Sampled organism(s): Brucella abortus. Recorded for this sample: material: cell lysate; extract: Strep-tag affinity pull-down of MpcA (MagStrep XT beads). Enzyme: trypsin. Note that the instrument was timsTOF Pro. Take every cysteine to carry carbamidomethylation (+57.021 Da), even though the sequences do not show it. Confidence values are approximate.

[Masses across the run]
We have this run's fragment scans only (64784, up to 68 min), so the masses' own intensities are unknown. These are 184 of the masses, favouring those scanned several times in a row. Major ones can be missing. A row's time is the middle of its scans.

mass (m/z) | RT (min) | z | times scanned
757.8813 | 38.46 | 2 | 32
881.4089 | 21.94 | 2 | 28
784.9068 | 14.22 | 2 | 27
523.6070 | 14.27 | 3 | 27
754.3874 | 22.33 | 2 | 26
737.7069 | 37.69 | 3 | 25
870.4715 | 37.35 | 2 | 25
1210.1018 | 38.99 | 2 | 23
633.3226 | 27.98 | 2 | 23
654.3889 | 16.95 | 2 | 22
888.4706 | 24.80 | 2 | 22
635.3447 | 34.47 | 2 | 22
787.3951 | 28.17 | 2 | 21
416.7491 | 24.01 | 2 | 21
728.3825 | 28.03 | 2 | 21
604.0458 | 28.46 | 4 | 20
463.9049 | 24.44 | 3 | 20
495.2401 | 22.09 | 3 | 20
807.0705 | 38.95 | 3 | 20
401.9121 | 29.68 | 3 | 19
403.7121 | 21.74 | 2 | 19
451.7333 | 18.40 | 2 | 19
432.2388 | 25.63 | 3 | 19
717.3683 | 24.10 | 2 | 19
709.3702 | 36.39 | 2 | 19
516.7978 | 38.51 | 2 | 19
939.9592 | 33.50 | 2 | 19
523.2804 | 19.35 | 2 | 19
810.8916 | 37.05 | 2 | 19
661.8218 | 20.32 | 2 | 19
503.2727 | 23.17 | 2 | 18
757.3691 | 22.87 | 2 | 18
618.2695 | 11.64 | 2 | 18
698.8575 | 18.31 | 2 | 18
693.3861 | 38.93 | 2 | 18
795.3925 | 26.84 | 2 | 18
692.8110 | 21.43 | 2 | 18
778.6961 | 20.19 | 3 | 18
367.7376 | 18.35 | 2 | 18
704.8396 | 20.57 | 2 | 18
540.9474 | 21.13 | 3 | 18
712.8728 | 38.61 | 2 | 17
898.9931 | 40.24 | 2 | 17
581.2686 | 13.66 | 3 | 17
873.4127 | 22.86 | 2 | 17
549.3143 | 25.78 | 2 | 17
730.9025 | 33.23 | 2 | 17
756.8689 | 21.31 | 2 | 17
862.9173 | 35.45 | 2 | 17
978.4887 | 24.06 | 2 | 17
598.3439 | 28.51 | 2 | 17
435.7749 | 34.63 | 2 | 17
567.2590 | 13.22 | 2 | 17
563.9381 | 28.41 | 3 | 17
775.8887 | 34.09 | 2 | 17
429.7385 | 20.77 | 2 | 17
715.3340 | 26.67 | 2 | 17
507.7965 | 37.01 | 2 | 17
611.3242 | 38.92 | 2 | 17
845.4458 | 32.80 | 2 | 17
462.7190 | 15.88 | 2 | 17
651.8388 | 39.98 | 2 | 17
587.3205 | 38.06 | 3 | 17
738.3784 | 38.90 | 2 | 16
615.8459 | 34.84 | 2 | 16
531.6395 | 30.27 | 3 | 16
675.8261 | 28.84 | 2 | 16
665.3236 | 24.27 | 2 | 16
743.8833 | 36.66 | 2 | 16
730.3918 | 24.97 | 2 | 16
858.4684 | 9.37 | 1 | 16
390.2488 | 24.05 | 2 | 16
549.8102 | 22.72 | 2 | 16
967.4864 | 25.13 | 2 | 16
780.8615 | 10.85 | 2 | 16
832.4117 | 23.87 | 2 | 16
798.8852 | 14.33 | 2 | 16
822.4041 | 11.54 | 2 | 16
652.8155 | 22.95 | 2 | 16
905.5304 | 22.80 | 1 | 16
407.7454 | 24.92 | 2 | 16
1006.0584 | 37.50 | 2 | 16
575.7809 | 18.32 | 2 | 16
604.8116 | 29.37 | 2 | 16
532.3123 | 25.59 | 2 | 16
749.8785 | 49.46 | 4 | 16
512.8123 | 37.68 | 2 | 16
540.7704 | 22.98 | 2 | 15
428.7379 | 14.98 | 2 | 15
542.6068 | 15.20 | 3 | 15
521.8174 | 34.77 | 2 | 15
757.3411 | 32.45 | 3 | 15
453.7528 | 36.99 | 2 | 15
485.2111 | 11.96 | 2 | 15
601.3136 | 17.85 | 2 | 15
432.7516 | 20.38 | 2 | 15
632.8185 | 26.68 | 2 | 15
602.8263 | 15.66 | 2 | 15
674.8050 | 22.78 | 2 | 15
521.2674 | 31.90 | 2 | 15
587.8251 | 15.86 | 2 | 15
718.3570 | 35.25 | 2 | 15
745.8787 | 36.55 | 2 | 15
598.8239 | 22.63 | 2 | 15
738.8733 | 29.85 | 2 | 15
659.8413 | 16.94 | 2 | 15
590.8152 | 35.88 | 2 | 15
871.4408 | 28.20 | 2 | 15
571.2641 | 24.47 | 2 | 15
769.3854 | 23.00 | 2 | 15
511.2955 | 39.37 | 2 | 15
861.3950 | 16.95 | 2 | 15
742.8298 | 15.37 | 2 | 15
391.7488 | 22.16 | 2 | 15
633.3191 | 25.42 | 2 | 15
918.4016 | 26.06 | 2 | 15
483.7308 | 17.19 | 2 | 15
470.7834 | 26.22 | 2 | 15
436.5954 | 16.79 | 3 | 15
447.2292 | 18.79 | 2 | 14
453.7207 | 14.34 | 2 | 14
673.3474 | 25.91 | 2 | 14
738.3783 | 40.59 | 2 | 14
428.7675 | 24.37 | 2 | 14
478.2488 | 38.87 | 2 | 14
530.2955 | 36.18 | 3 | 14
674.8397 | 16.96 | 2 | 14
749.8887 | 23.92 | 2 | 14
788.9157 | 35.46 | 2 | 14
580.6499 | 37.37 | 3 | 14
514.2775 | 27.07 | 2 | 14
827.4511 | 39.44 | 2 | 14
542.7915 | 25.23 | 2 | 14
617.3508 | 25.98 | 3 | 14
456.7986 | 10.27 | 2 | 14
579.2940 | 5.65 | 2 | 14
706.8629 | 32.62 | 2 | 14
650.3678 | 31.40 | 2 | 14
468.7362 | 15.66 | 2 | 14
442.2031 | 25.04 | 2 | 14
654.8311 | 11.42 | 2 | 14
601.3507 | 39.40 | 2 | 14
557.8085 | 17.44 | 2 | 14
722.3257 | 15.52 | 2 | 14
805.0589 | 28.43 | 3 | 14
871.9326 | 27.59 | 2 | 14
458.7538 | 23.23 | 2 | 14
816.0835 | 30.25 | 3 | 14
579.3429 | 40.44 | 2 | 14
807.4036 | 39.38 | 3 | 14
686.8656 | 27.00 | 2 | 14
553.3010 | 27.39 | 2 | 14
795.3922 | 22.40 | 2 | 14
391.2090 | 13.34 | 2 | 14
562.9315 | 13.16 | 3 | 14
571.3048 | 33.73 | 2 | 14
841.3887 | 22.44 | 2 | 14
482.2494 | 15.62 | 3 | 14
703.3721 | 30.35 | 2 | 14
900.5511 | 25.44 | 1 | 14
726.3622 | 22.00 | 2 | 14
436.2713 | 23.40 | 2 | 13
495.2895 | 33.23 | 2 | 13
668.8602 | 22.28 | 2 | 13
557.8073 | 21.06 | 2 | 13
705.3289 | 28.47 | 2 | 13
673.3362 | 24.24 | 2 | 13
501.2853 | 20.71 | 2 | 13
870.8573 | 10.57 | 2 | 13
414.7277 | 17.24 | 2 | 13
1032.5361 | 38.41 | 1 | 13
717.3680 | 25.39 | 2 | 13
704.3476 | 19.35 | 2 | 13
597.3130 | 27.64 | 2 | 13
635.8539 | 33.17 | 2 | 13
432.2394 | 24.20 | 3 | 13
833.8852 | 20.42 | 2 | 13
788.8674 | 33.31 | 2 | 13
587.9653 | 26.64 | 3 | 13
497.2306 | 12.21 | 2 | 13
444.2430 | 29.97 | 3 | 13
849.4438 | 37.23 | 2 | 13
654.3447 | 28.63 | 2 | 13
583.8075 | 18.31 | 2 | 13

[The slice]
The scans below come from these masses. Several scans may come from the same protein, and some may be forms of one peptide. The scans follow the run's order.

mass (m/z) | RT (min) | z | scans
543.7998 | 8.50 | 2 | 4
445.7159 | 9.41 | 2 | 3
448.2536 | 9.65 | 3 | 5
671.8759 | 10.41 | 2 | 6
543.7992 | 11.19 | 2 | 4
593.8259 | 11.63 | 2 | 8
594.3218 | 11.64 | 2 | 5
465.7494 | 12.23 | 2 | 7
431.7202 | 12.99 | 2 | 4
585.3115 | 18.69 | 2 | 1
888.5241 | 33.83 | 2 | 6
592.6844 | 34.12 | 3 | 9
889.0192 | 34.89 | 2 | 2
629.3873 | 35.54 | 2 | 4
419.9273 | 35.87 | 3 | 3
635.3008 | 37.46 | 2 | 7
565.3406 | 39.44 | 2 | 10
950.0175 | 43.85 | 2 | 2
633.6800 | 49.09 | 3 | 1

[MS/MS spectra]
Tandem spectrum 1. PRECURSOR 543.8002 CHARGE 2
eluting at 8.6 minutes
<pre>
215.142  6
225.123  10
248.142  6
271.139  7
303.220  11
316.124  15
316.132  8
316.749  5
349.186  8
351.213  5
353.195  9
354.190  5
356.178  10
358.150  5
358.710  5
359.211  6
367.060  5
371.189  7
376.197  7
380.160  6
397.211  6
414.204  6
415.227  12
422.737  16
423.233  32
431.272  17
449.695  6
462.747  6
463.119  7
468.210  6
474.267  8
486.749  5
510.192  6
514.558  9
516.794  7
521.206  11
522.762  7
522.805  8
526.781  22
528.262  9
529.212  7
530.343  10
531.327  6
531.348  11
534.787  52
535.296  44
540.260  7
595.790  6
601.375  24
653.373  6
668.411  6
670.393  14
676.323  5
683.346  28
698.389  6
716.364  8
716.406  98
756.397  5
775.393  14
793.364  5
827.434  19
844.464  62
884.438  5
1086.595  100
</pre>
Annotation:
| m/z | ion |
|---|---|
| 431.272 | y(3) +QKR |
| 530.343 | y(4) +V |
| 601.375 | y(5) +A |
| 716.406 | y(6) +D |
| 358.710 | y(6)²⁺ |
| 844.464 | y(7) +Q |
| 422.737 | y(7)²⁺ |
| 371.189 | b(3) +ELQ |
| 698.389 | y(6)-H2O |
| 827.434 | y(7)-NH3 |
| 225.123 | b(2)-H2O |
| 468.210 | b(4)-H2O |
| 215.142 | a(2) |
| 534.787 | parent-H2O²⁺ |
| 1086.595 | parent |
Top candidate: ELQDAVQKR (prob. 0.99)

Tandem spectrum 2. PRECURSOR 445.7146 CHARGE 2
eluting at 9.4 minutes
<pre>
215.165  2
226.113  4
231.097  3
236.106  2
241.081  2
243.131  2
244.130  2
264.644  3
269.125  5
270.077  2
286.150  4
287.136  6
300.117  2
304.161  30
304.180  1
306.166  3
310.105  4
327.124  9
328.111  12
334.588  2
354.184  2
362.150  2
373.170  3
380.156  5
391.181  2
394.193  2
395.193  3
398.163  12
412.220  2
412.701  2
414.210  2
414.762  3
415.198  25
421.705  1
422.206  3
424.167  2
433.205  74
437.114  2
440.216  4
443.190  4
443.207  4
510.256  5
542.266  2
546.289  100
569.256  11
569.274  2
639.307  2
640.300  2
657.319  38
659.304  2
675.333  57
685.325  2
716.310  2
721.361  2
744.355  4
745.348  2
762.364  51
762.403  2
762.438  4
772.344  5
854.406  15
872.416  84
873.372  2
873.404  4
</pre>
Annotation:
| m/z | ion |
|---|---|
| 304.161 | y(2) +ER |
| 433.205 | y(3) +E |
| 546.289 | y(4) +L |
| 675.333 | y(5) +E |
| 762.364 | y(6) +S |
| 716.310 | b(6) |
| 286.150 | y(2)-H2O |
| 287.136 | y(2)-NH3 |
| 415.198 | y(3)-H2O |
| 264.644 | y(4)-H2O²⁺ |
| 657.319 | y(5)-H2O |
| 744.355 | y(6)-H2O |
| 373.170 | y(6)-NH3²⁺ |
| 328.111 | b(3)-NH3 |
| 440.216 | b(4)-H2O |
| 569.256 | b(5)-H2O |
Top candidate: QSELEER (prob. 0.99)

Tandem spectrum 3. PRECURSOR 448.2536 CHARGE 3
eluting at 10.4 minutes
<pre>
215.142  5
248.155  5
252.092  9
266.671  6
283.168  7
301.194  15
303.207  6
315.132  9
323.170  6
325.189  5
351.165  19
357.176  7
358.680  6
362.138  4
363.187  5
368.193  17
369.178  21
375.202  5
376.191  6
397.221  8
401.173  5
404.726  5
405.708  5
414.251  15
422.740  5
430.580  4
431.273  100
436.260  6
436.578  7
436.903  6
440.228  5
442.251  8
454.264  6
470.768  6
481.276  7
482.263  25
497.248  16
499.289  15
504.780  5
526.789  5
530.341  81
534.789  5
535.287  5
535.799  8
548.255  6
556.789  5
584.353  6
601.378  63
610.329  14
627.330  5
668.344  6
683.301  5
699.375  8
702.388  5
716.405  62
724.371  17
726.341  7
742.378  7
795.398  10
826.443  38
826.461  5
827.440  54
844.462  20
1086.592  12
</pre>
Relative to scan 1, the neutral mass is about 256.15 Da heavier. The peaks in common include scan 1's y(3), y(4), y(5), y(6), y(7) and y(7)²⁺.
Annotation:
| m/z | ion |
|---|---|
| 431.273 | y(3) +QKR |
| 530.341 | y(4) +V |
| 601.378 | y(5) +A |
| 301.194 | y(5)²⁺ |
| 716.405 | y(6) +D |
| 844.462 | y(7) +Q |
| 422.740 | y(7)²⁺ |
| 1086.592 | y(9) +EL |
| 499.289 | b(4) |
| 742.378 | b(6) +QD |
| 414.251 | y(3)-NH3 |
| 584.353 | y(5)-NH3 |
| 699.375 | y(6)-NH3 |
| 826.461 | y(7)-H2O |
| 827.440 | y(7)-NH3 |
| 470.768 | y(8)-NH3²⁺ |
| 534.789 | y(9)-H2O²⁺ |
| 535.287 | y(9)-NH3²⁺ |
| 368.193 | b(3)-H2O |
| 369.178 | b(3)-NH3 |
| 481.276 | b(4)-H2O |
| 482.263 | b(4)-NH3 |
| 724.371 | b(6)-H2O |
| 795.398 | b(7)-H2O |
| 442.251 | parent-H2O³⁺ |
| 315.132 | internal QDA |
| 357.176 | internal LQD |
Top candidate: QKELQDAVQKR (prob. 0.99)

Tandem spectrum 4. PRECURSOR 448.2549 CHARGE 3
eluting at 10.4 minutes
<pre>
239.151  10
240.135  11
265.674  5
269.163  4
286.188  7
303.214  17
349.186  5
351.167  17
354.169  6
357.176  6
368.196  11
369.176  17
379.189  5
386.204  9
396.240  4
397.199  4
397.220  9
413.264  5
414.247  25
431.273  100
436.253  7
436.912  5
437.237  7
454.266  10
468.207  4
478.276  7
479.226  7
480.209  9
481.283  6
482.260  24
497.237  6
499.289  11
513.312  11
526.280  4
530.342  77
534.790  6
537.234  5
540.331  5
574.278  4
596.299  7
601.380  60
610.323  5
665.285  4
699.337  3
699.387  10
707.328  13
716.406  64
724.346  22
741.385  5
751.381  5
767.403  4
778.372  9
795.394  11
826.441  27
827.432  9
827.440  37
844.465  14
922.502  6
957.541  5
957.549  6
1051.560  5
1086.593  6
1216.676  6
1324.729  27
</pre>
Same precursor as scan 3 and at about the same time. Recurring here: that scan's b(4), y(3), y(4), y(5), y(6), y(7) and y(9).
Annotation:
| m/z | ion |
|---|---|
| 303.214 | y(2) +KR |
| 431.273 | y(3) +Q |
| 530.342 | y(4) +V |
| 265.674 | y(4)²⁺ |
| 601.380 | y(5) +A |
| 716.406 | y(6) +D |
| 844.465 | y(7) +Q |
| 957.549 | y(8) +L |
| 1086.593 | y(9) +E |
| 386.204 | b(3) +QKE |
| 499.289 | b(4) +L |
| 286.188 | y(2)-NH3 |
| 413.264 | y(3)-H2O |
| 414.247 | y(3)-NH3 |
| 513.312 | y(4)-NH3 |
| 827.440 | y(7)-NH3 |
| 534.790 | y(9)-H2O²⁺ |
| 239.151 | b(2)-H2O |
| 240.135 | b(2)-NH3 |
| 368.196 | b(3)-H2O |
| 369.176 | b(3)-NH3 |
| 482.260 | b(4)-NH3 |
| 610.323 | b(5)-NH3 |
| 795.394 | b(7)-H2O |
| 357.176 | internal LQD |
Top candidate: QKELQDAVQKR (prob. 0.99)

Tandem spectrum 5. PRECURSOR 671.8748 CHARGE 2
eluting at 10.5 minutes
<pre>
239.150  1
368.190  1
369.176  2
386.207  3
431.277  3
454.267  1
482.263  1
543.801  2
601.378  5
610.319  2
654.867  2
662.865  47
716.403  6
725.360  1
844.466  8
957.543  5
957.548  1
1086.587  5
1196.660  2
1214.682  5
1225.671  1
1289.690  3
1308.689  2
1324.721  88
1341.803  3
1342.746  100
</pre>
The same neutral mass as scan 3, at another charge and at about the same time. Shared peaks include that scan's y(3), y(5), y(6), y(7) and y(9).
Annotation:
| m/z | ion |
|---|---|
| 431.277 | y(3) +QKR |
| 601.378 | y(5) +AV |
| 716.403 | y(6) +D |
| 844.466 | y(7) +Q |
| 957.548 | y(8) +L |
| 1086.587 | y(9) +E |
| 543.801 | y(9)²⁺ |
| 1214.682 | y(10) +K |
| 386.207 | b(3) +QKE |
| 1196.660 | y(10)-H2O |
| 239.150 | b(2)-H2O |
| 368.190 | b(3)-H2O |
| 369.176 | b(3)-NH3 |
| 482.263 | b(4)-NH3 |
| 610.319 | b(5)-NH3 |
| 725.360 | b(6)-NH3 |
| 662.865 | parent-H2O²⁺ |
| 1342.746 | parent |
Top candidate: QKELQDAVQKR (prob. 0.99)

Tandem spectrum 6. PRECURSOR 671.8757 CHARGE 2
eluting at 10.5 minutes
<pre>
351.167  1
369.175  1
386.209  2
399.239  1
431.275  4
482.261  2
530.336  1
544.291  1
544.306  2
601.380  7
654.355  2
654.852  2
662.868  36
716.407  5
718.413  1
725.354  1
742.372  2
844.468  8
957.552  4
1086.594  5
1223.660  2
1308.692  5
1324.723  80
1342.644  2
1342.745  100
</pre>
Same precursor as scan 5 and at about the same time. The peaks in common include that scan's b(3), y(3), y(5), y(6), y(7), y(8) and y(9).
Annotation:
| m/z | ion |
|---|---|
| 431.275 | y(3) +QKR |
| 530.336 | y(4) +V |
| 601.380 | y(5) +A |
| 716.407 | y(6) +D |
| 844.468 | y(7) +Q |
| 957.552 | y(8) +L |
| 1086.594 | y(9) +E |
| 386.209 | b(3) +QKE |
| 742.372 | b(6) +LQD |
| 369.175 | b(3)-NH3 |
| 482.261 | b(4)-NH3 |
| 725.354 | b(6)-NH3 |
| 662.868 | parent-H2O²⁺ |
| 1342.745 | parent |
Top candidate: QKELQDAVQKR (prob. 0.99)

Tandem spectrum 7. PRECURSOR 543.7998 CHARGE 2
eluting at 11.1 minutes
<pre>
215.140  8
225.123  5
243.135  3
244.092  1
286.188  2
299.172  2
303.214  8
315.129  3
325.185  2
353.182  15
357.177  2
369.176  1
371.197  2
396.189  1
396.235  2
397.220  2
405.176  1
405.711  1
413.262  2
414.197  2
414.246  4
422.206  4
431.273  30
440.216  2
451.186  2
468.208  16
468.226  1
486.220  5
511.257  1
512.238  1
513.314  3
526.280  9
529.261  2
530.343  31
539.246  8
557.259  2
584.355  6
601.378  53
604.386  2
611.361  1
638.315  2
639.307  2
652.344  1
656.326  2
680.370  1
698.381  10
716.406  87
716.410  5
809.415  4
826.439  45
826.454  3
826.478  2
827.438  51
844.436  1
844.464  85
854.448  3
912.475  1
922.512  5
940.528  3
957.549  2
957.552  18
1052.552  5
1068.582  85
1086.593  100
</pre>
The same precursor as scan 1, but 2 min later. The peaks in common include that scan's b(3), y(3), y(4), y(5), y(6) and y(7).
Annotation:
| m/z | ion |
|---|---|
| 303.214 | y(2) +KR |
| 431.273 | y(3) +Q |
| 530.343 | y(4) +V |
| 601.378 | y(5) +A |
| 716.406 | y(6) +D |
| 844.464 | y(7) +Q |
| 957.549 | y(8) +L |
| 243.135 | b(2) +EL |
| 371.197 | b(3) +Q |
| 486.220 | b(4) +D |
| 557.259 | b(5) +A |
| 656.326 | b(6) +V |
| 912.475 | b(8) +QK |
| 286.188 | y(2)-NH3 |
| 413.262 | y(3)-H2O |
| 414.246 | y(3)-NH3 |
| 513.314 | y(4)-NH3 |
| 584.355 | y(5)-NH3 |
| 826.454 | y(7)-H2O |
| 827.438 | y(7)-NH3 |
| 940.528 | y(8)-NH3 |
| 225.123 | b(2)-H2O |
| 353.182 | b(3)-H2O |
| 468.208 | b(4)-H2O |
| 539.246 | b(5)-H2O |
| 638.315 | b(6)-H2O |
| 215.140 | a(2) |
| 529.261 | a(5) |
| 1086.593 | parent |
| 244.092 | internal QD |
| 299.172 | internal AVQ |
| 315.129 | internal QDA |
| 357.177 | internal LQD |
| 414.197 | internal QDAV |
Top candidate: ELQDAVQKR (prob. 0.99)

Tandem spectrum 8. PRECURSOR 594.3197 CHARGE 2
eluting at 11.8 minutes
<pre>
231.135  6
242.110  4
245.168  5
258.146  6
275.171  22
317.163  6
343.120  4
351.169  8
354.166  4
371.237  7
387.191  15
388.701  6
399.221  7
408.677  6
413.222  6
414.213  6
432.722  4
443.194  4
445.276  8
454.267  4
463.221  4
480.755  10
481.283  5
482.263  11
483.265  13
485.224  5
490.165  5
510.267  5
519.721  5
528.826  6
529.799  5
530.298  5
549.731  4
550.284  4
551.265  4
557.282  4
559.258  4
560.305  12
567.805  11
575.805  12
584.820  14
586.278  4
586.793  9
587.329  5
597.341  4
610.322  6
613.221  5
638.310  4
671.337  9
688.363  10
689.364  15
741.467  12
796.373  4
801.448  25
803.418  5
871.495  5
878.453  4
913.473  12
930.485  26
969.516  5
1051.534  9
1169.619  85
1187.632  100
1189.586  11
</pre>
Annotation:
| m/z | ion |
|---|---|
| 275.171 | y(2) +QK |
| 445.276 | y(4) +AV |
| 560.305 | y(5) +D |
| 688.363 | y(6) +Q |
| 801.448 | y(7) +L |
| 930.485 | y(8) +E |
| 529.799 | y(9)²⁺ +K |
| 258.146 | b(2) +Q(deam)K |
| 387.191 | b(3) +E |
| 913.473 | b(8) |
| 671.337 | y(6)-NH3 |
| 482.263 | b(4)-H2O |
| 610.322 | b(5)-H2O |
| 796.373 | b(7)-H2O |
| 1187.632 | parent |
| 530.298 | y(9)²⁺ M+1 |
Top candidate: Q(deam)KELQDAVQK (prob. 0.98)

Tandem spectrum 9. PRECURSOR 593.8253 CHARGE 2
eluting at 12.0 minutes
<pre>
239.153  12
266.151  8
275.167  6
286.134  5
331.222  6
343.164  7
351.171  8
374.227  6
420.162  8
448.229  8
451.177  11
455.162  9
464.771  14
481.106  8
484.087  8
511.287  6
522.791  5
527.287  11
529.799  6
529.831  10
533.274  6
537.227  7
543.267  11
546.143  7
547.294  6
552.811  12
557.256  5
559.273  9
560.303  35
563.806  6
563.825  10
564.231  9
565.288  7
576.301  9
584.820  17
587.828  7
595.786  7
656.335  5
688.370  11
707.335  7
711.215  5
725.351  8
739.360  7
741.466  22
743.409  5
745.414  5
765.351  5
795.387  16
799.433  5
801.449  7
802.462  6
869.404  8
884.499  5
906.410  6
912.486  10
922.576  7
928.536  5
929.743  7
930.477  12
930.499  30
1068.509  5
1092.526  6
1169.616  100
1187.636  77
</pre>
Compared with scan 8, the neutral mass is about 0.99 Da lighter. Shared peaks include scan 8's y(2), y(5), y(6), y(7), y(8) and y(9)²⁺. Moved by the same mass: scan 8's b(8) to 912.486.
Annotation:
| m/z | ion |
|---|---|
| 275.167 | y(2) +QK |
| 560.303 | y(5) +DAV |
| 688.370 | y(6) +Q |
| 801.449 | y(7) +L |
| 930.499 | y(8) +E |
| 529.799 | y(9)²⁺ +K |
| 912.486 | b(8) |
| 543.267 | y(5)-NH3 |
| 239.153 | b(2)-H2O |
| 725.351 | b(6)-NH3 |
| 795.387 | b(7)-H2O |
| 448.229 | b(8)-NH3²⁺ |
| 584.820 | parent-H2O²⁺ |
Top candidate: QKELQDAVQK (prob. 0.99)

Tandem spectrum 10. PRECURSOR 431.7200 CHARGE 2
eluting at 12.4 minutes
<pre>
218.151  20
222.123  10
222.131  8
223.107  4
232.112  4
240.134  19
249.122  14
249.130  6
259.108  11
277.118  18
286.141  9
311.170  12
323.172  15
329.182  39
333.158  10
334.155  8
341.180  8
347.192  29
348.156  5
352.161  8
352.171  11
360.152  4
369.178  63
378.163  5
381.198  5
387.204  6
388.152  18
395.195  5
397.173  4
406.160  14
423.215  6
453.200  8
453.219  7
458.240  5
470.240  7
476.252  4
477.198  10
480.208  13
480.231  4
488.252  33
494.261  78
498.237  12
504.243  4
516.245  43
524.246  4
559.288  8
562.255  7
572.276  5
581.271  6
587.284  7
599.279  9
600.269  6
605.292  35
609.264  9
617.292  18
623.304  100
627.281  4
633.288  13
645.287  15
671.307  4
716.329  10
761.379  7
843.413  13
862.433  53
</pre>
Annotation:
| m/z | ion |
|---|---|
| 218.151 | y(2) +AK |
| 347.192 | y(3) +E |
| 494.261 | y(4) +F |
| 623.304 | y(5) +E |
| 240.134 | b(2) +(pyro)-QK |
| 369.178 | b(3) +E |
| 516.245 | b(4) +F |
| 645.287 | b(5) +E |
| 716.329 | b(6) +A |
| 329.182 | y(3)-H2O |
| 476.252 | y(4)-H2O |
| 605.292 | y(5)-H2O |
| 222.123 | b(2)-H2O |
| 223.107 | b(2)-NH3 |
| 498.237 | b(4)-H2O |
| 627.281 | b(5)-H2O |
| 341.180 | a(3) |
| 488.252 | a(4) |
| 617.292 | a(5) |
| 862.433 | parent |
| 249.122 | internal EF-CO |
| 259.108 | internal EF-H2O |
| 277.118 | internal EF |
| 348.156 | internal FEA |
| 388.152 | internal EFE-H2O |
| 406.160 | internal EFE |
| 477.198 | internal EFEA |
Top candidate: (pyro)-QKEFEAK (prob. 0.99)

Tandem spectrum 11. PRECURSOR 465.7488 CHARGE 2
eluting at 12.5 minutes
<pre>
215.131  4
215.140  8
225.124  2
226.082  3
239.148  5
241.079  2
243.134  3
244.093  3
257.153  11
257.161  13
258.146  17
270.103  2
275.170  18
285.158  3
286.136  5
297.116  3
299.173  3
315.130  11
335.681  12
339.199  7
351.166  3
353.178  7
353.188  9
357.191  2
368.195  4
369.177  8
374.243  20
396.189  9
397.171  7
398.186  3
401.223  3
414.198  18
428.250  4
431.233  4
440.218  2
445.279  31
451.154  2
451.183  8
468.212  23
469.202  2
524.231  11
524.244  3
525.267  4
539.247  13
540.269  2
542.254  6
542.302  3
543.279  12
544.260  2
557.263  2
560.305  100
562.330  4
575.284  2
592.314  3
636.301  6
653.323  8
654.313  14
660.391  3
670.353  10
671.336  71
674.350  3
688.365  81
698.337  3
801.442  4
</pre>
Compared with scan 7, this peptide measures about 156.10 Da lighter. The peaks in common include that scan's b(2) and b(5). Shifted by that mass: scan 7's y(3) to 275.170 (y(2) here), y(4) to 374.243 (y(3) here), y(5) to 445.279 (y(4) here), y(6) to 560.305 (y(5) here), y(7) to 688.365 (y(6) here).
Annotation:
| m/z | ion |
|---|---|
| 275.170 | y(2) +QK |
| 374.243 | y(3) +V |
| 445.279 | y(4) +A |
| 560.305 | y(5) +D |
| 688.365 | y(6) +Q |
| 801.442 | y(7) +L |
| 401.223 | y(7)²⁺ |
| 243.134 | b(2) +EL |
| 557.263 | b(5) +QDA |
| 257.161 | y(2)-H2O |
| 258.146 | y(2)-NH3 |
| 428.250 | y(4)-NH3 |
| 542.302 | y(5)-H2O |
| 543.279 | y(5)-NH3 |
| 670.353 | y(6)-H2O |
| 671.336 | y(6)-NH3 |
| 335.681 | y(6)-H2O²⁺ |
| 225.124 | b(2)-H2O |
| 353.178 | b(3)-H2O |
| 468.212 | b(4)-H2O |
| 469.202 | b(4)-NH3 |
| 539.247 | b(5)-H2O |
| 215.140 | a(2) |
| 244.093 | internal QD |
| 299.173 | internal AVQ |
| 315.130 | internal QDA |
| 414.198 | internal QDAV |
Top candidate: ELQDAVQK (prob. 0.99)

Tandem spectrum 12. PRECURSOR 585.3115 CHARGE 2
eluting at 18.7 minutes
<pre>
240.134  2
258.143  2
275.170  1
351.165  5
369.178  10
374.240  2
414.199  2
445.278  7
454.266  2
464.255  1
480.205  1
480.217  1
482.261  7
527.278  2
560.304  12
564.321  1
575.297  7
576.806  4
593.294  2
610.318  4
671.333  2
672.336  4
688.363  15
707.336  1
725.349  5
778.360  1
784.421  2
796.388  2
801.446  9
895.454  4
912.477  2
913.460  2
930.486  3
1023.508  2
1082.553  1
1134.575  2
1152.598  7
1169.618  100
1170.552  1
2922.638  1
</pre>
Relative to scan 9, this peptide measures about 17.03 Da lighter. Recurring here: scan 9's y(2), y(5), y(6), y(7) and y(8). Shifted by that mass: scan 9's b(8) to 895.454.
Annotation:
| m/z | ion |
|---|---|
| 275.170 | y(2) +QK |
| 374.240 | y(3) +V |
| 445.278 | y(4) +A |
| 560.304 | y(5) +D |
| 688.363 | y(6) +Q |
| 801.446 | y(7) +L |
| 930.486 | y(8) +E |
| 240.134 | b(2) +(pyro)-QK |
| 369.178 | b(3) +E |
| 482.261 | b(4) +L |
| 610.318 | b(5) +Q |
| 725.349 | b(6) +D |
| 796.388 | b(7) +A |
| 895.454 | b(8) +V |
| 1023.508 | b(9) +Q |
| 258.143 | y(2)-NH3 |
| 671.333 | y(6)-NH3 |
| 784.421 | y(7)-NH3 |
| 912.477 | y(8)-H2O |
| 913.460 | y(8)-NH3 |
| 351.165 | b(3)-H2O |
| 464.255 | b(4)-H2O |
| 593.294 | b(5)-NH3 |
| 707.336 | b(6)-H2O |
| 454.266 | a(4) |
| 576.806 | parent-NH3²⁺ |
| 1169.618 | parent |
| 414.199 | internal QDAV |
Top candidate: (pyro)-QKELQDAVQK (prob. 0.99)

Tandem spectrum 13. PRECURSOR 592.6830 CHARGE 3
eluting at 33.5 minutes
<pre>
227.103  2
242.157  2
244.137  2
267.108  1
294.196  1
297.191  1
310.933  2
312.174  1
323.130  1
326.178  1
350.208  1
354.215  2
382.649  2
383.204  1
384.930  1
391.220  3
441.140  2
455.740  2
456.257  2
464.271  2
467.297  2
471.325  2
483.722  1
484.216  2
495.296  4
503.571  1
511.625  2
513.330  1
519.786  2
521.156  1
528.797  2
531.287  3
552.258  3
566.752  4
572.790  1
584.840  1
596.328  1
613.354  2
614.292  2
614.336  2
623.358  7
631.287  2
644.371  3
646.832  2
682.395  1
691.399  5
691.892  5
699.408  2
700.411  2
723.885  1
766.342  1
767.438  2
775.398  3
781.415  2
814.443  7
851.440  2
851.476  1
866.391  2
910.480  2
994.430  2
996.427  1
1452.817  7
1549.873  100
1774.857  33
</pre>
Annotation:
| m/z | ion |
|---|---|
| 471.325 | y(4) |
| 699.408 | y(6) +NN |
| 350.208 | y(6)²⁺ |
| 814.443 | y(7) +D |
| 464.271 | y(8)²⁺ +I |
| 584.840 | y(10)²⁺ +LQ |
| 613.354 | y(11)²⁺ +G |
| 691.399 | y(13)²⁺ +GV |
| 1452.817 | y(14) +A |
| 1549.873 | y(15) +P |
| 682.395 | y(6)-NH3 |
| 519.786 | y(9)-NH3²⁺ |
| 495.296 | internal PAGVGL |
Top candidate: LIPAGVGLQIDNNKPVK (prob. 0.99)
Probable second peptide in the scan: RPDDFYAEHLLQDR, 3+, precursor 592.29. Ions: b(4) 484.216, y(4) 531.287, b(5) 631.287, y(5) 644.371, y(7) 910.480, b(8) 994.430

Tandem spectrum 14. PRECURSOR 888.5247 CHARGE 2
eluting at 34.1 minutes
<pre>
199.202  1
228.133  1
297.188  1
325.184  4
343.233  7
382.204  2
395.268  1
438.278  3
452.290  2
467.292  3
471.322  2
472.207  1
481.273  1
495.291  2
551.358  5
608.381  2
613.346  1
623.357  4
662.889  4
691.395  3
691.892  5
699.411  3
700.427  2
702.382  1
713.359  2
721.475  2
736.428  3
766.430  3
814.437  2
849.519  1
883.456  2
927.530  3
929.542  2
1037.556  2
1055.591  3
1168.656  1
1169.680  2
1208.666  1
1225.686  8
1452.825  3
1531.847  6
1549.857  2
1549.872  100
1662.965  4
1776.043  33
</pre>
Same neutral mass as scan 13, in a different charge state. The peaks in common include that scan's y(4), y(6), y(7), y(11)²⁺, y(13)²⁺, y(14) and y(15).
Annotation:
| m/z | ion |
|---|---|
| 343.233 | y(3) +PVK |
| 471.322 | y(4) +K |
| 699.411 | y(6) +NN |
| 814.437 | y(7) +D |
| 927.530 | y(8) +I |
| 1055.591 | y(9) +Q |
| 1168.656 | y(10) +L |
| 1225.686 | y(11) +G |
| 613.346 | y(11)²⁺ |
| 662.889 | y(12)²⁺ +V |
| 691.395 | y(13)²⁺ +G |
| 1452.825 | y(14) +A |
| 1549.872 | y(15) +P |
| 1662.965 | y(16) +I |
| 395.268 | b(4) |
| 452.290 | b(5) +G |
| 551.358 | b(6) +V |
| 608.381 | b(7) +G |
| 721.475 | b(8) +L |
| 849.519 | b(9) +Q |
| 1037.556 | y(9)-H2O |
| 1208.666 | y(11)-NH3 |
| 1531.847 | y(15)-H2O |
| 766.430 | y(15)-H2O²⁺ |
| 1776.043 | parent |
| 228.133 | internal AGV |
| 495.291 | internal PAGVGL |
| 691.892 | y(13)²⁺ M+1 |
Top candidate: LIPAGVGLQIDNNKPVK (prob. 0.99)

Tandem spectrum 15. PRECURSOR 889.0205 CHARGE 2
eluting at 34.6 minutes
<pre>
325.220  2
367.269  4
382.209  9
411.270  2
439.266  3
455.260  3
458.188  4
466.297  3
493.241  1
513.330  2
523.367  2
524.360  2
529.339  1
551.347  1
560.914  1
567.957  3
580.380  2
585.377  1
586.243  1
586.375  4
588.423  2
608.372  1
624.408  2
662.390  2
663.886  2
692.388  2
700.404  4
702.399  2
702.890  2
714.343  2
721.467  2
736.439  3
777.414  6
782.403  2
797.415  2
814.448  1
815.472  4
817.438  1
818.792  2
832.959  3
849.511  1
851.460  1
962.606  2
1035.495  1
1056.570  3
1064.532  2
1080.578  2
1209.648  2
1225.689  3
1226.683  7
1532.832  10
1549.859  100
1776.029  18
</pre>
Annotation:
| m/z | ion |
|---|---|
| 585.377 | y(5) |
| 700.404 | y(6) +N(deam) |
| 1056.570 | y(9) +QID |
| 1226.683 | y(11) +GL |
| 551.347 | b(6) |
| 608.372 | b(7) +G |
| 721.467 | b(8) +L |
| 849.511 | b(9) +Q |
| 962.606 | b(10) +I |
| 797.415 | y(7)-H2O |
| 1209.648 | y(11)-NH3 |
| 1532.832 | y(15)-H2O |
| 580.380 | a(7) |
Top candidate: LIPAGVGLQIDN(deam)NKPVK (prob. 0.45); LIPAGVGLQIDNNKPVK via the M+1 peak (prob. 0.30); anything else (prob. 0.25)

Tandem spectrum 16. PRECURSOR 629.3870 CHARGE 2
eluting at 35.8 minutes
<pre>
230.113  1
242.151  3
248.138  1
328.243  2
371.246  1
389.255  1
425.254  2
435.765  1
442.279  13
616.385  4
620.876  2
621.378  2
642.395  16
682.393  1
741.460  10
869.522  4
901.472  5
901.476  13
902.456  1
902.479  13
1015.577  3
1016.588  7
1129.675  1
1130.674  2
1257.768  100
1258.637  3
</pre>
Annotation:
| m/z | ion |
|---|---|
| 442.279 | y(4) |
| 642.395 | y(6) +TV |
| 741.460 | y(7) +V |
| 869.522 | y(8) +Q |
| 1016.588 | y(9) +F |
| 1129.675 | y(10) +I |
| 389.255 | b(3) +KIF |
| 616.385 | b(5) +QV |
| 425.254 | y(4)-NH3 |
| 371.246 | b(3)-H2O |
| 620.876 | parent-NH3²⁺ |
| 1257.768 | parent |
| 621.378 | parent-NH3²⁺ M+1 |
| 1130.674 | y(10) M+1 |
Top candidate: KIFQVTVPIGR (prob. 0.99)

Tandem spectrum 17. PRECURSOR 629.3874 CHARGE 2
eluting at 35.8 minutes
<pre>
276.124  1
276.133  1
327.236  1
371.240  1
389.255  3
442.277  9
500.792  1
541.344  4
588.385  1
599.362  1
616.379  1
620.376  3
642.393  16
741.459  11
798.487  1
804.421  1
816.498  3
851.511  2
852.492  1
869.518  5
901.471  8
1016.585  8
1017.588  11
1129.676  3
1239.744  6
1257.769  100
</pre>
Same precursor as scan 16 and at about the same time. Shared peaks include that scan's b(3), b(5), y(4), y(6), y(7), y(8), y(9) and y(10).
Annotation:
| m/z | ion |
|---|---|
| 442.277 | y(4) |
| 541.344 | y(5) +V |
| 642.393 | y(6) +T |
| 741.459 | y(7) +V |
| 869.518 | y(8) +Q |
| 1016.585 | y(9) +F |
| 1129.676 | y(10) +I |
| 389.255 | b(3) +KIF |
| 616.379 | b(5) +QV |
| 816.498 | b(7) +TV |
| 851.511 | y(8)-H2O |
| 852.492 | y(8)-NH3 |
| 599.362 | b(5)-NH3 |
| 798.487 | b(7)-H2O |
| 588.385 | a(5) |
| 620.376 | parent-H2O²⁺ |
| 1257.769 | parent |
| 1017.588 | y(9) M+1 |
Top candidate: KIFQVTVPIGR (prob. 0.99)

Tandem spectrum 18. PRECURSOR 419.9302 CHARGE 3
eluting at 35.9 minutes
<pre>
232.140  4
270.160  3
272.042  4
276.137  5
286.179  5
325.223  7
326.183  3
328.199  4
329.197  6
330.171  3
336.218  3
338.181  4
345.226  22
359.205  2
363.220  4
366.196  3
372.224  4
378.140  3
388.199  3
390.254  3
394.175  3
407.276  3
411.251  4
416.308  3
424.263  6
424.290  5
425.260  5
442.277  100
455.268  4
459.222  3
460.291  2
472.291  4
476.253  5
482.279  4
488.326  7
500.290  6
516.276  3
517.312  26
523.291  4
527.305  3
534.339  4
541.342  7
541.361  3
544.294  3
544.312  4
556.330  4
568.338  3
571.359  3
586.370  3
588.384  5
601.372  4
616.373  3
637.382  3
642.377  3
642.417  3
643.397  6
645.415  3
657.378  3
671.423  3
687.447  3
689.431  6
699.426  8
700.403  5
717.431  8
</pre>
Same neutral mass as scan 17, in a different charge state and at about the same time. Shared peaks include scan 17's b(5), y(4) and y(5).
Annotation:
| m/z | ion |
|---|---|
| 232.140 | y(2) +GR |
| 345.226 | y(3) +I |
| 442.277 | y(4) +P |
| 541.342 | y(5) +V |
| 517.312 | b(4) |
| 616.373 | b(5) +V |
| 717.431 | b(6) +T |
| 328.199 | y(3)-NH3 |
| 424.263 | y(4)-H2O |
| 556.330 | y(10)-H2O²⁺ |
| 372.224 | b(3)-NH3 |
| 500.290 | b(4)-NH3 |
| 699.426 | b(6)-H2O |
| 700.403 | b(6)-NH3 |
| 588.384 | a(5) |
| 689.431 | a(6) |
Top candidate: KIFQVTVPIGR (prob. 0.99)

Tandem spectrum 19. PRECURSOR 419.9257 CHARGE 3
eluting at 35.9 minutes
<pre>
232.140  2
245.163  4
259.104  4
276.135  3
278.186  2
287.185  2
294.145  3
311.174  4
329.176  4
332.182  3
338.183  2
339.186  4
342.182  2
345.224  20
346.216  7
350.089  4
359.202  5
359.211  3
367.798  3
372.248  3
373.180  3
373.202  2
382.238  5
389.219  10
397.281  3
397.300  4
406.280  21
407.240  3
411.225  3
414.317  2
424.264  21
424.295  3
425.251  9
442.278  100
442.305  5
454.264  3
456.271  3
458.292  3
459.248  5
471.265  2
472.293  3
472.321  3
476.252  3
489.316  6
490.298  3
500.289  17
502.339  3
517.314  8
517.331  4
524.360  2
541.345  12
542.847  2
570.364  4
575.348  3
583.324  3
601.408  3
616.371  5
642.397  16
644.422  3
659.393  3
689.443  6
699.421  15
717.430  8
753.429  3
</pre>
Same neutral mass as scan 17, in a different charge state and at about the same time. The peaks in common include scan 17's y(4), y(5) and y(6).
Annotation:
| m/z | ion |
|---|---|
| 232.140 | y(2) +GR |
| 345.224 | y(3) +I |
| 442.278 | y(4) +P |
| 541.345 | y(5) +V |
| 642.397 | y(6) +T |
| 517.314 | b(4) |
| 717.430 | b(6) +VT |
| 424.264 | y(4)-H2O |
| 425.251 | y(4)-NH3 |
| 500.289 | b(4)-NH3 |
| 699.421 | b(6)-H2O |
| 489.316 | a(4) |
| 276.135 | internal FQ |
| 389.219 | internal IFQ |
| 476.252 | internal FQVT |
Top candidate: KIFQVTVPIGR (prob. 0.99)

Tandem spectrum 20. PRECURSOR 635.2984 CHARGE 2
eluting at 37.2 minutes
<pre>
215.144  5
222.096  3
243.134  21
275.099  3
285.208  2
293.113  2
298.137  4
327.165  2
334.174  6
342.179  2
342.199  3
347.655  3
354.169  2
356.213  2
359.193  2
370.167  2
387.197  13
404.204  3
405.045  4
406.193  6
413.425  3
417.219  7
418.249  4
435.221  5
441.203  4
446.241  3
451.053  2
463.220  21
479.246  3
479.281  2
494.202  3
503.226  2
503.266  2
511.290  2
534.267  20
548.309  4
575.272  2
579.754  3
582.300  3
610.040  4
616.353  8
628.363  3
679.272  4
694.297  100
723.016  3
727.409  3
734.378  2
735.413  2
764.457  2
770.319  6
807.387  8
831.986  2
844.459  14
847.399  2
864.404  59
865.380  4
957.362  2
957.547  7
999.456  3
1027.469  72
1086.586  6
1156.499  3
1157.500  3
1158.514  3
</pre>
Annotation:
| m/z | ion |
|---|---|
| 387.197 | y(3) +PDR |
| 534.267 | y(4) +F |
| 694.297 | y(5) +C |
| 347.655 | y(5)²⁺ |
| 807.387 | y(6) +I |
| 864.404 | y(7) +G |
| 1027.469 | y(8) +Y |
| 1156.499 | y(9) +E |
| 243.134 | b(2) +LE |
| 406.193 | b(3) +Y |
| 463.220 | b(4) +G |
| 370.167 | y(3)-NH3 |
| 865.380 | b(7)-H2O |
| 435.221 | a(4) |
| 293.113 | internal EY |
| 334.174 | internal YGI |
| 1157.500 | y(9) M+1 |
| 1158.514 | y(9) M+2 |
Top candidate: LEYGICFPDR (prob. 0.99)

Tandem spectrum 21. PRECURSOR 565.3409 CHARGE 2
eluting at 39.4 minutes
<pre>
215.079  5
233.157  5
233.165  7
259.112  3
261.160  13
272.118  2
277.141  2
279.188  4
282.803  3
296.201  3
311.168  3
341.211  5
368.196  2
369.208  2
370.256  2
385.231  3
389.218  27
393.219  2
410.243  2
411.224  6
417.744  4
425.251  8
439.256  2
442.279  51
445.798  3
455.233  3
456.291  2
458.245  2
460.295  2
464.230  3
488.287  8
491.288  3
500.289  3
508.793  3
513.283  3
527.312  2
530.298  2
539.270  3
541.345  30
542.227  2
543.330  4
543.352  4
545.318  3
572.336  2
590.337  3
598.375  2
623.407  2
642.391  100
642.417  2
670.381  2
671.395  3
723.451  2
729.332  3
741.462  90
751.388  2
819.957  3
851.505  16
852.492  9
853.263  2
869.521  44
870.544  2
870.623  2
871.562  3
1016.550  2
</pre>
Compared with scan 19, the neutral mass is about 128.09 Da lighter. Recurring here: that scan's y(4), y(5) and y(6). Moved by the same mass: scan 19's b(4) to 389.218 (b(3) here).
Annotation:
| m/z | ion |
|---|---|
| 442.279 | y(4) |
| 541.345 | y(5) +V |
| 642.391 | y(6) +T |
| 741.462 | y(7) +V |
| 869.521 | y(8) +Q |
| 508.793 | y(9)²⁺ +F |
| 261.160 | b(2) +IF |
| 389.218 | b(3) +Q |
| 488.287 | b(4) +V |
| 425.251 | y(4)-NH3 |
| 723.451 | y(7)-H2O |
| 851.505 | y(8)-H2O |
| 852.492 | y(8)-NH3 |
| 500.289 | y(9)-NH3²⁺ |
| 233.165 | a(2) |
| 460.295 | a(4) |
Top candidate: IFQVTVPIGR (prob. 0.99)

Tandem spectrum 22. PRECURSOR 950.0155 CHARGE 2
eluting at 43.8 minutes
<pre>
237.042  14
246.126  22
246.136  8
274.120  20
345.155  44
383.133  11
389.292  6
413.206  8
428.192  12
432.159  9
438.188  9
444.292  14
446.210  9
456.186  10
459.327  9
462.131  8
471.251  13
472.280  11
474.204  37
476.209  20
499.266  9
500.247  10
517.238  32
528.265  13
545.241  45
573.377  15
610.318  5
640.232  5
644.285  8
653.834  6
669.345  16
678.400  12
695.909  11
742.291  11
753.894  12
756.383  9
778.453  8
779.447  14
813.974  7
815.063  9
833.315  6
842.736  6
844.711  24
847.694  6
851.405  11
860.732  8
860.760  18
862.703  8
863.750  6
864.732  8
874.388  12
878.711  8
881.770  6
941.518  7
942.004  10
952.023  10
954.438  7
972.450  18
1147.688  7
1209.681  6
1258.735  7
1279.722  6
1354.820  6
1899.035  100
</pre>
Annotation:
| m/z | ion |
|---|---|
| 459.327 | y(4) |
| 573.377 | y(5) +N |
| 1354.820 | y(12) |
| 274.120 | b(2) +CI |
| 345.155 | b(3) +A |
| 474.204 | b(4) +E |
| 545.241 | b(5) +A |
| 456.186 | b(4)-H2O |
| 246.126 | a(2) |
| 446.210 | a(4) |
| 941.518 | parent-NH3²⁺ |
| 1899.035 | parent |
| 669.345 | internal PLTDEL |
Top candidate: CIAEAPLTDELINALKK (prob. 0.90)

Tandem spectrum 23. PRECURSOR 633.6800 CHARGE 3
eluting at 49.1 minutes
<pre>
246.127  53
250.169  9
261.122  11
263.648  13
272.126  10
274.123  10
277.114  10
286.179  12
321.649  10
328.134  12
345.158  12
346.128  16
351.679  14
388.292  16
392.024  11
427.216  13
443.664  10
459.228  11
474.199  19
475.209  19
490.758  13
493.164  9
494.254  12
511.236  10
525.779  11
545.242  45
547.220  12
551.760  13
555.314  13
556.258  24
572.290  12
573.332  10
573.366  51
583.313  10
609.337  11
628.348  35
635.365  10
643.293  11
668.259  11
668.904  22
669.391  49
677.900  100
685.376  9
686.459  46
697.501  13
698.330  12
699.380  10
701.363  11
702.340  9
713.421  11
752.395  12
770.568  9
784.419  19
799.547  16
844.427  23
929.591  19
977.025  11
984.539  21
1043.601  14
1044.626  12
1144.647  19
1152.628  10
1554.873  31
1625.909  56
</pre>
The same neutral mass as scan 22, in a different charge state, but 5 min later. The peaks in common include scan 22's b(2), b(3), b(4), b(5) and y(5).
Annotation:
| m/z | ion |
|---|---|
| 388.292 | y(3) +LKK |
| 573.366 | y(5) +NA |
| 686.459 | y(6) +I |
| 799.547 | y(7) +L |
| 1043.601 | y(9) +DE |
| 1144.647 | y(10) +T |
| 677.900 | y(12)²⁺ +PL |
| 713.421 | y(13)²⁺ +A |
| 1554.873 | y(14) +E |
| 1625.909 | y(15) +A |
| 274.123 | b(2) +CI |
| 345.158 | b(3) +A |
| 474.199 | b(4) +E |
| 545.242 | b(5) +A |
| 668.904 | y(12)-H2O²⁺ |
| 669.391 | y(12)-NH3²⁺ |
| 246.127 | a(2) |
| 272.126 | internal AEA |
| 427.216 | internal PLTD |
| 556.258 | internal PLTDE |
Top candidate: CIAEAPLTDELINALKK (prob. 0.99)

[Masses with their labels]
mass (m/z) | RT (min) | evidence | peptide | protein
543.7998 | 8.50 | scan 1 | ELQDAVQKR | Invasion associated locus B family protein (Q577X4)
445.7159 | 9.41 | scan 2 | QSELEER | Invasion associated locus B family protein (Q577X4)
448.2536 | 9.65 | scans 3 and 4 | QKELQDAVQKR | Invasion associated locus B family protein (Q577X4)
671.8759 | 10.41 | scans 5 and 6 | QKELQDAVQKR | Invasion associated locus B family protein (Q577X4)
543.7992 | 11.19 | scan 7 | ELQDAVQKR | Invasion associated locus B family protein (Q577X4)
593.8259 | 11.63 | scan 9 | QKELQDAVQK | Invasion associated locus B family protein (Q577X4)
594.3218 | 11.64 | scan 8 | Q(deam)KELQDAVQK | Invasion associated locus B family protein (Q577X4)
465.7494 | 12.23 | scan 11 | ELQDAVQK | Invasion associated locus B family protein (Q577X4)
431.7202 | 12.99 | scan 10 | (pyro)-QKEFEAK | Invasion associated locus B family protein (Q577X4)
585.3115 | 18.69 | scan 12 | (pyro)-QKELQDAVQK | Invasion associated locus B family protein (Q577X4)
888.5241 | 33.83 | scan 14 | LIPAGVGLQIDNNKPVK | Invasion associated locus B family protein (Q577X4)
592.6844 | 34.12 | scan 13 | LIPAGVGLQIDNNKPVK | Invasion associated locus B family protein (Q577X4)
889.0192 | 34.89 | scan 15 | LIPAGVGLQIDN(deam)NKPVK (only a guess) | Invasion associated locus B family protein (Q577X4), if the peptide is right
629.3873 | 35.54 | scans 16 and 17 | KIFQVTVPIGR | Invasion associated locus B family protein (Q577X4)
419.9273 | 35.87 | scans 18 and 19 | KIFQVTVPIGR | Invasion associated locus B family protein (Q577X4)
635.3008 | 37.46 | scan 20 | LEYGICFPDR | Invasion associated locus B family protein (Q577X4)
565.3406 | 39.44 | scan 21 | IFQVTVPIGR | Invasion associated locus B family protein (Q577X4)
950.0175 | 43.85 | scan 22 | CIAEAPLTDELINALKK | Invasion associated locus B family protein (Q577X4)
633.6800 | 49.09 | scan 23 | CIAEAPLTDELINALKK | Invasion associated locus B family protein (Q577X4)

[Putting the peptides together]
- Scans 1, 2, 3, 4, 5, 6, 7, 8, 9, 10, 11, 12, 13, 14, 16, 17, 18, 19, 20, 21, 22 and 23: 11 peptides of Invasion associated locus B family protein (BruAb2_0649, Q577X4). These scans cover residues 78-132 and 168-192 of its 205 residues. Scan 15 may belong here too.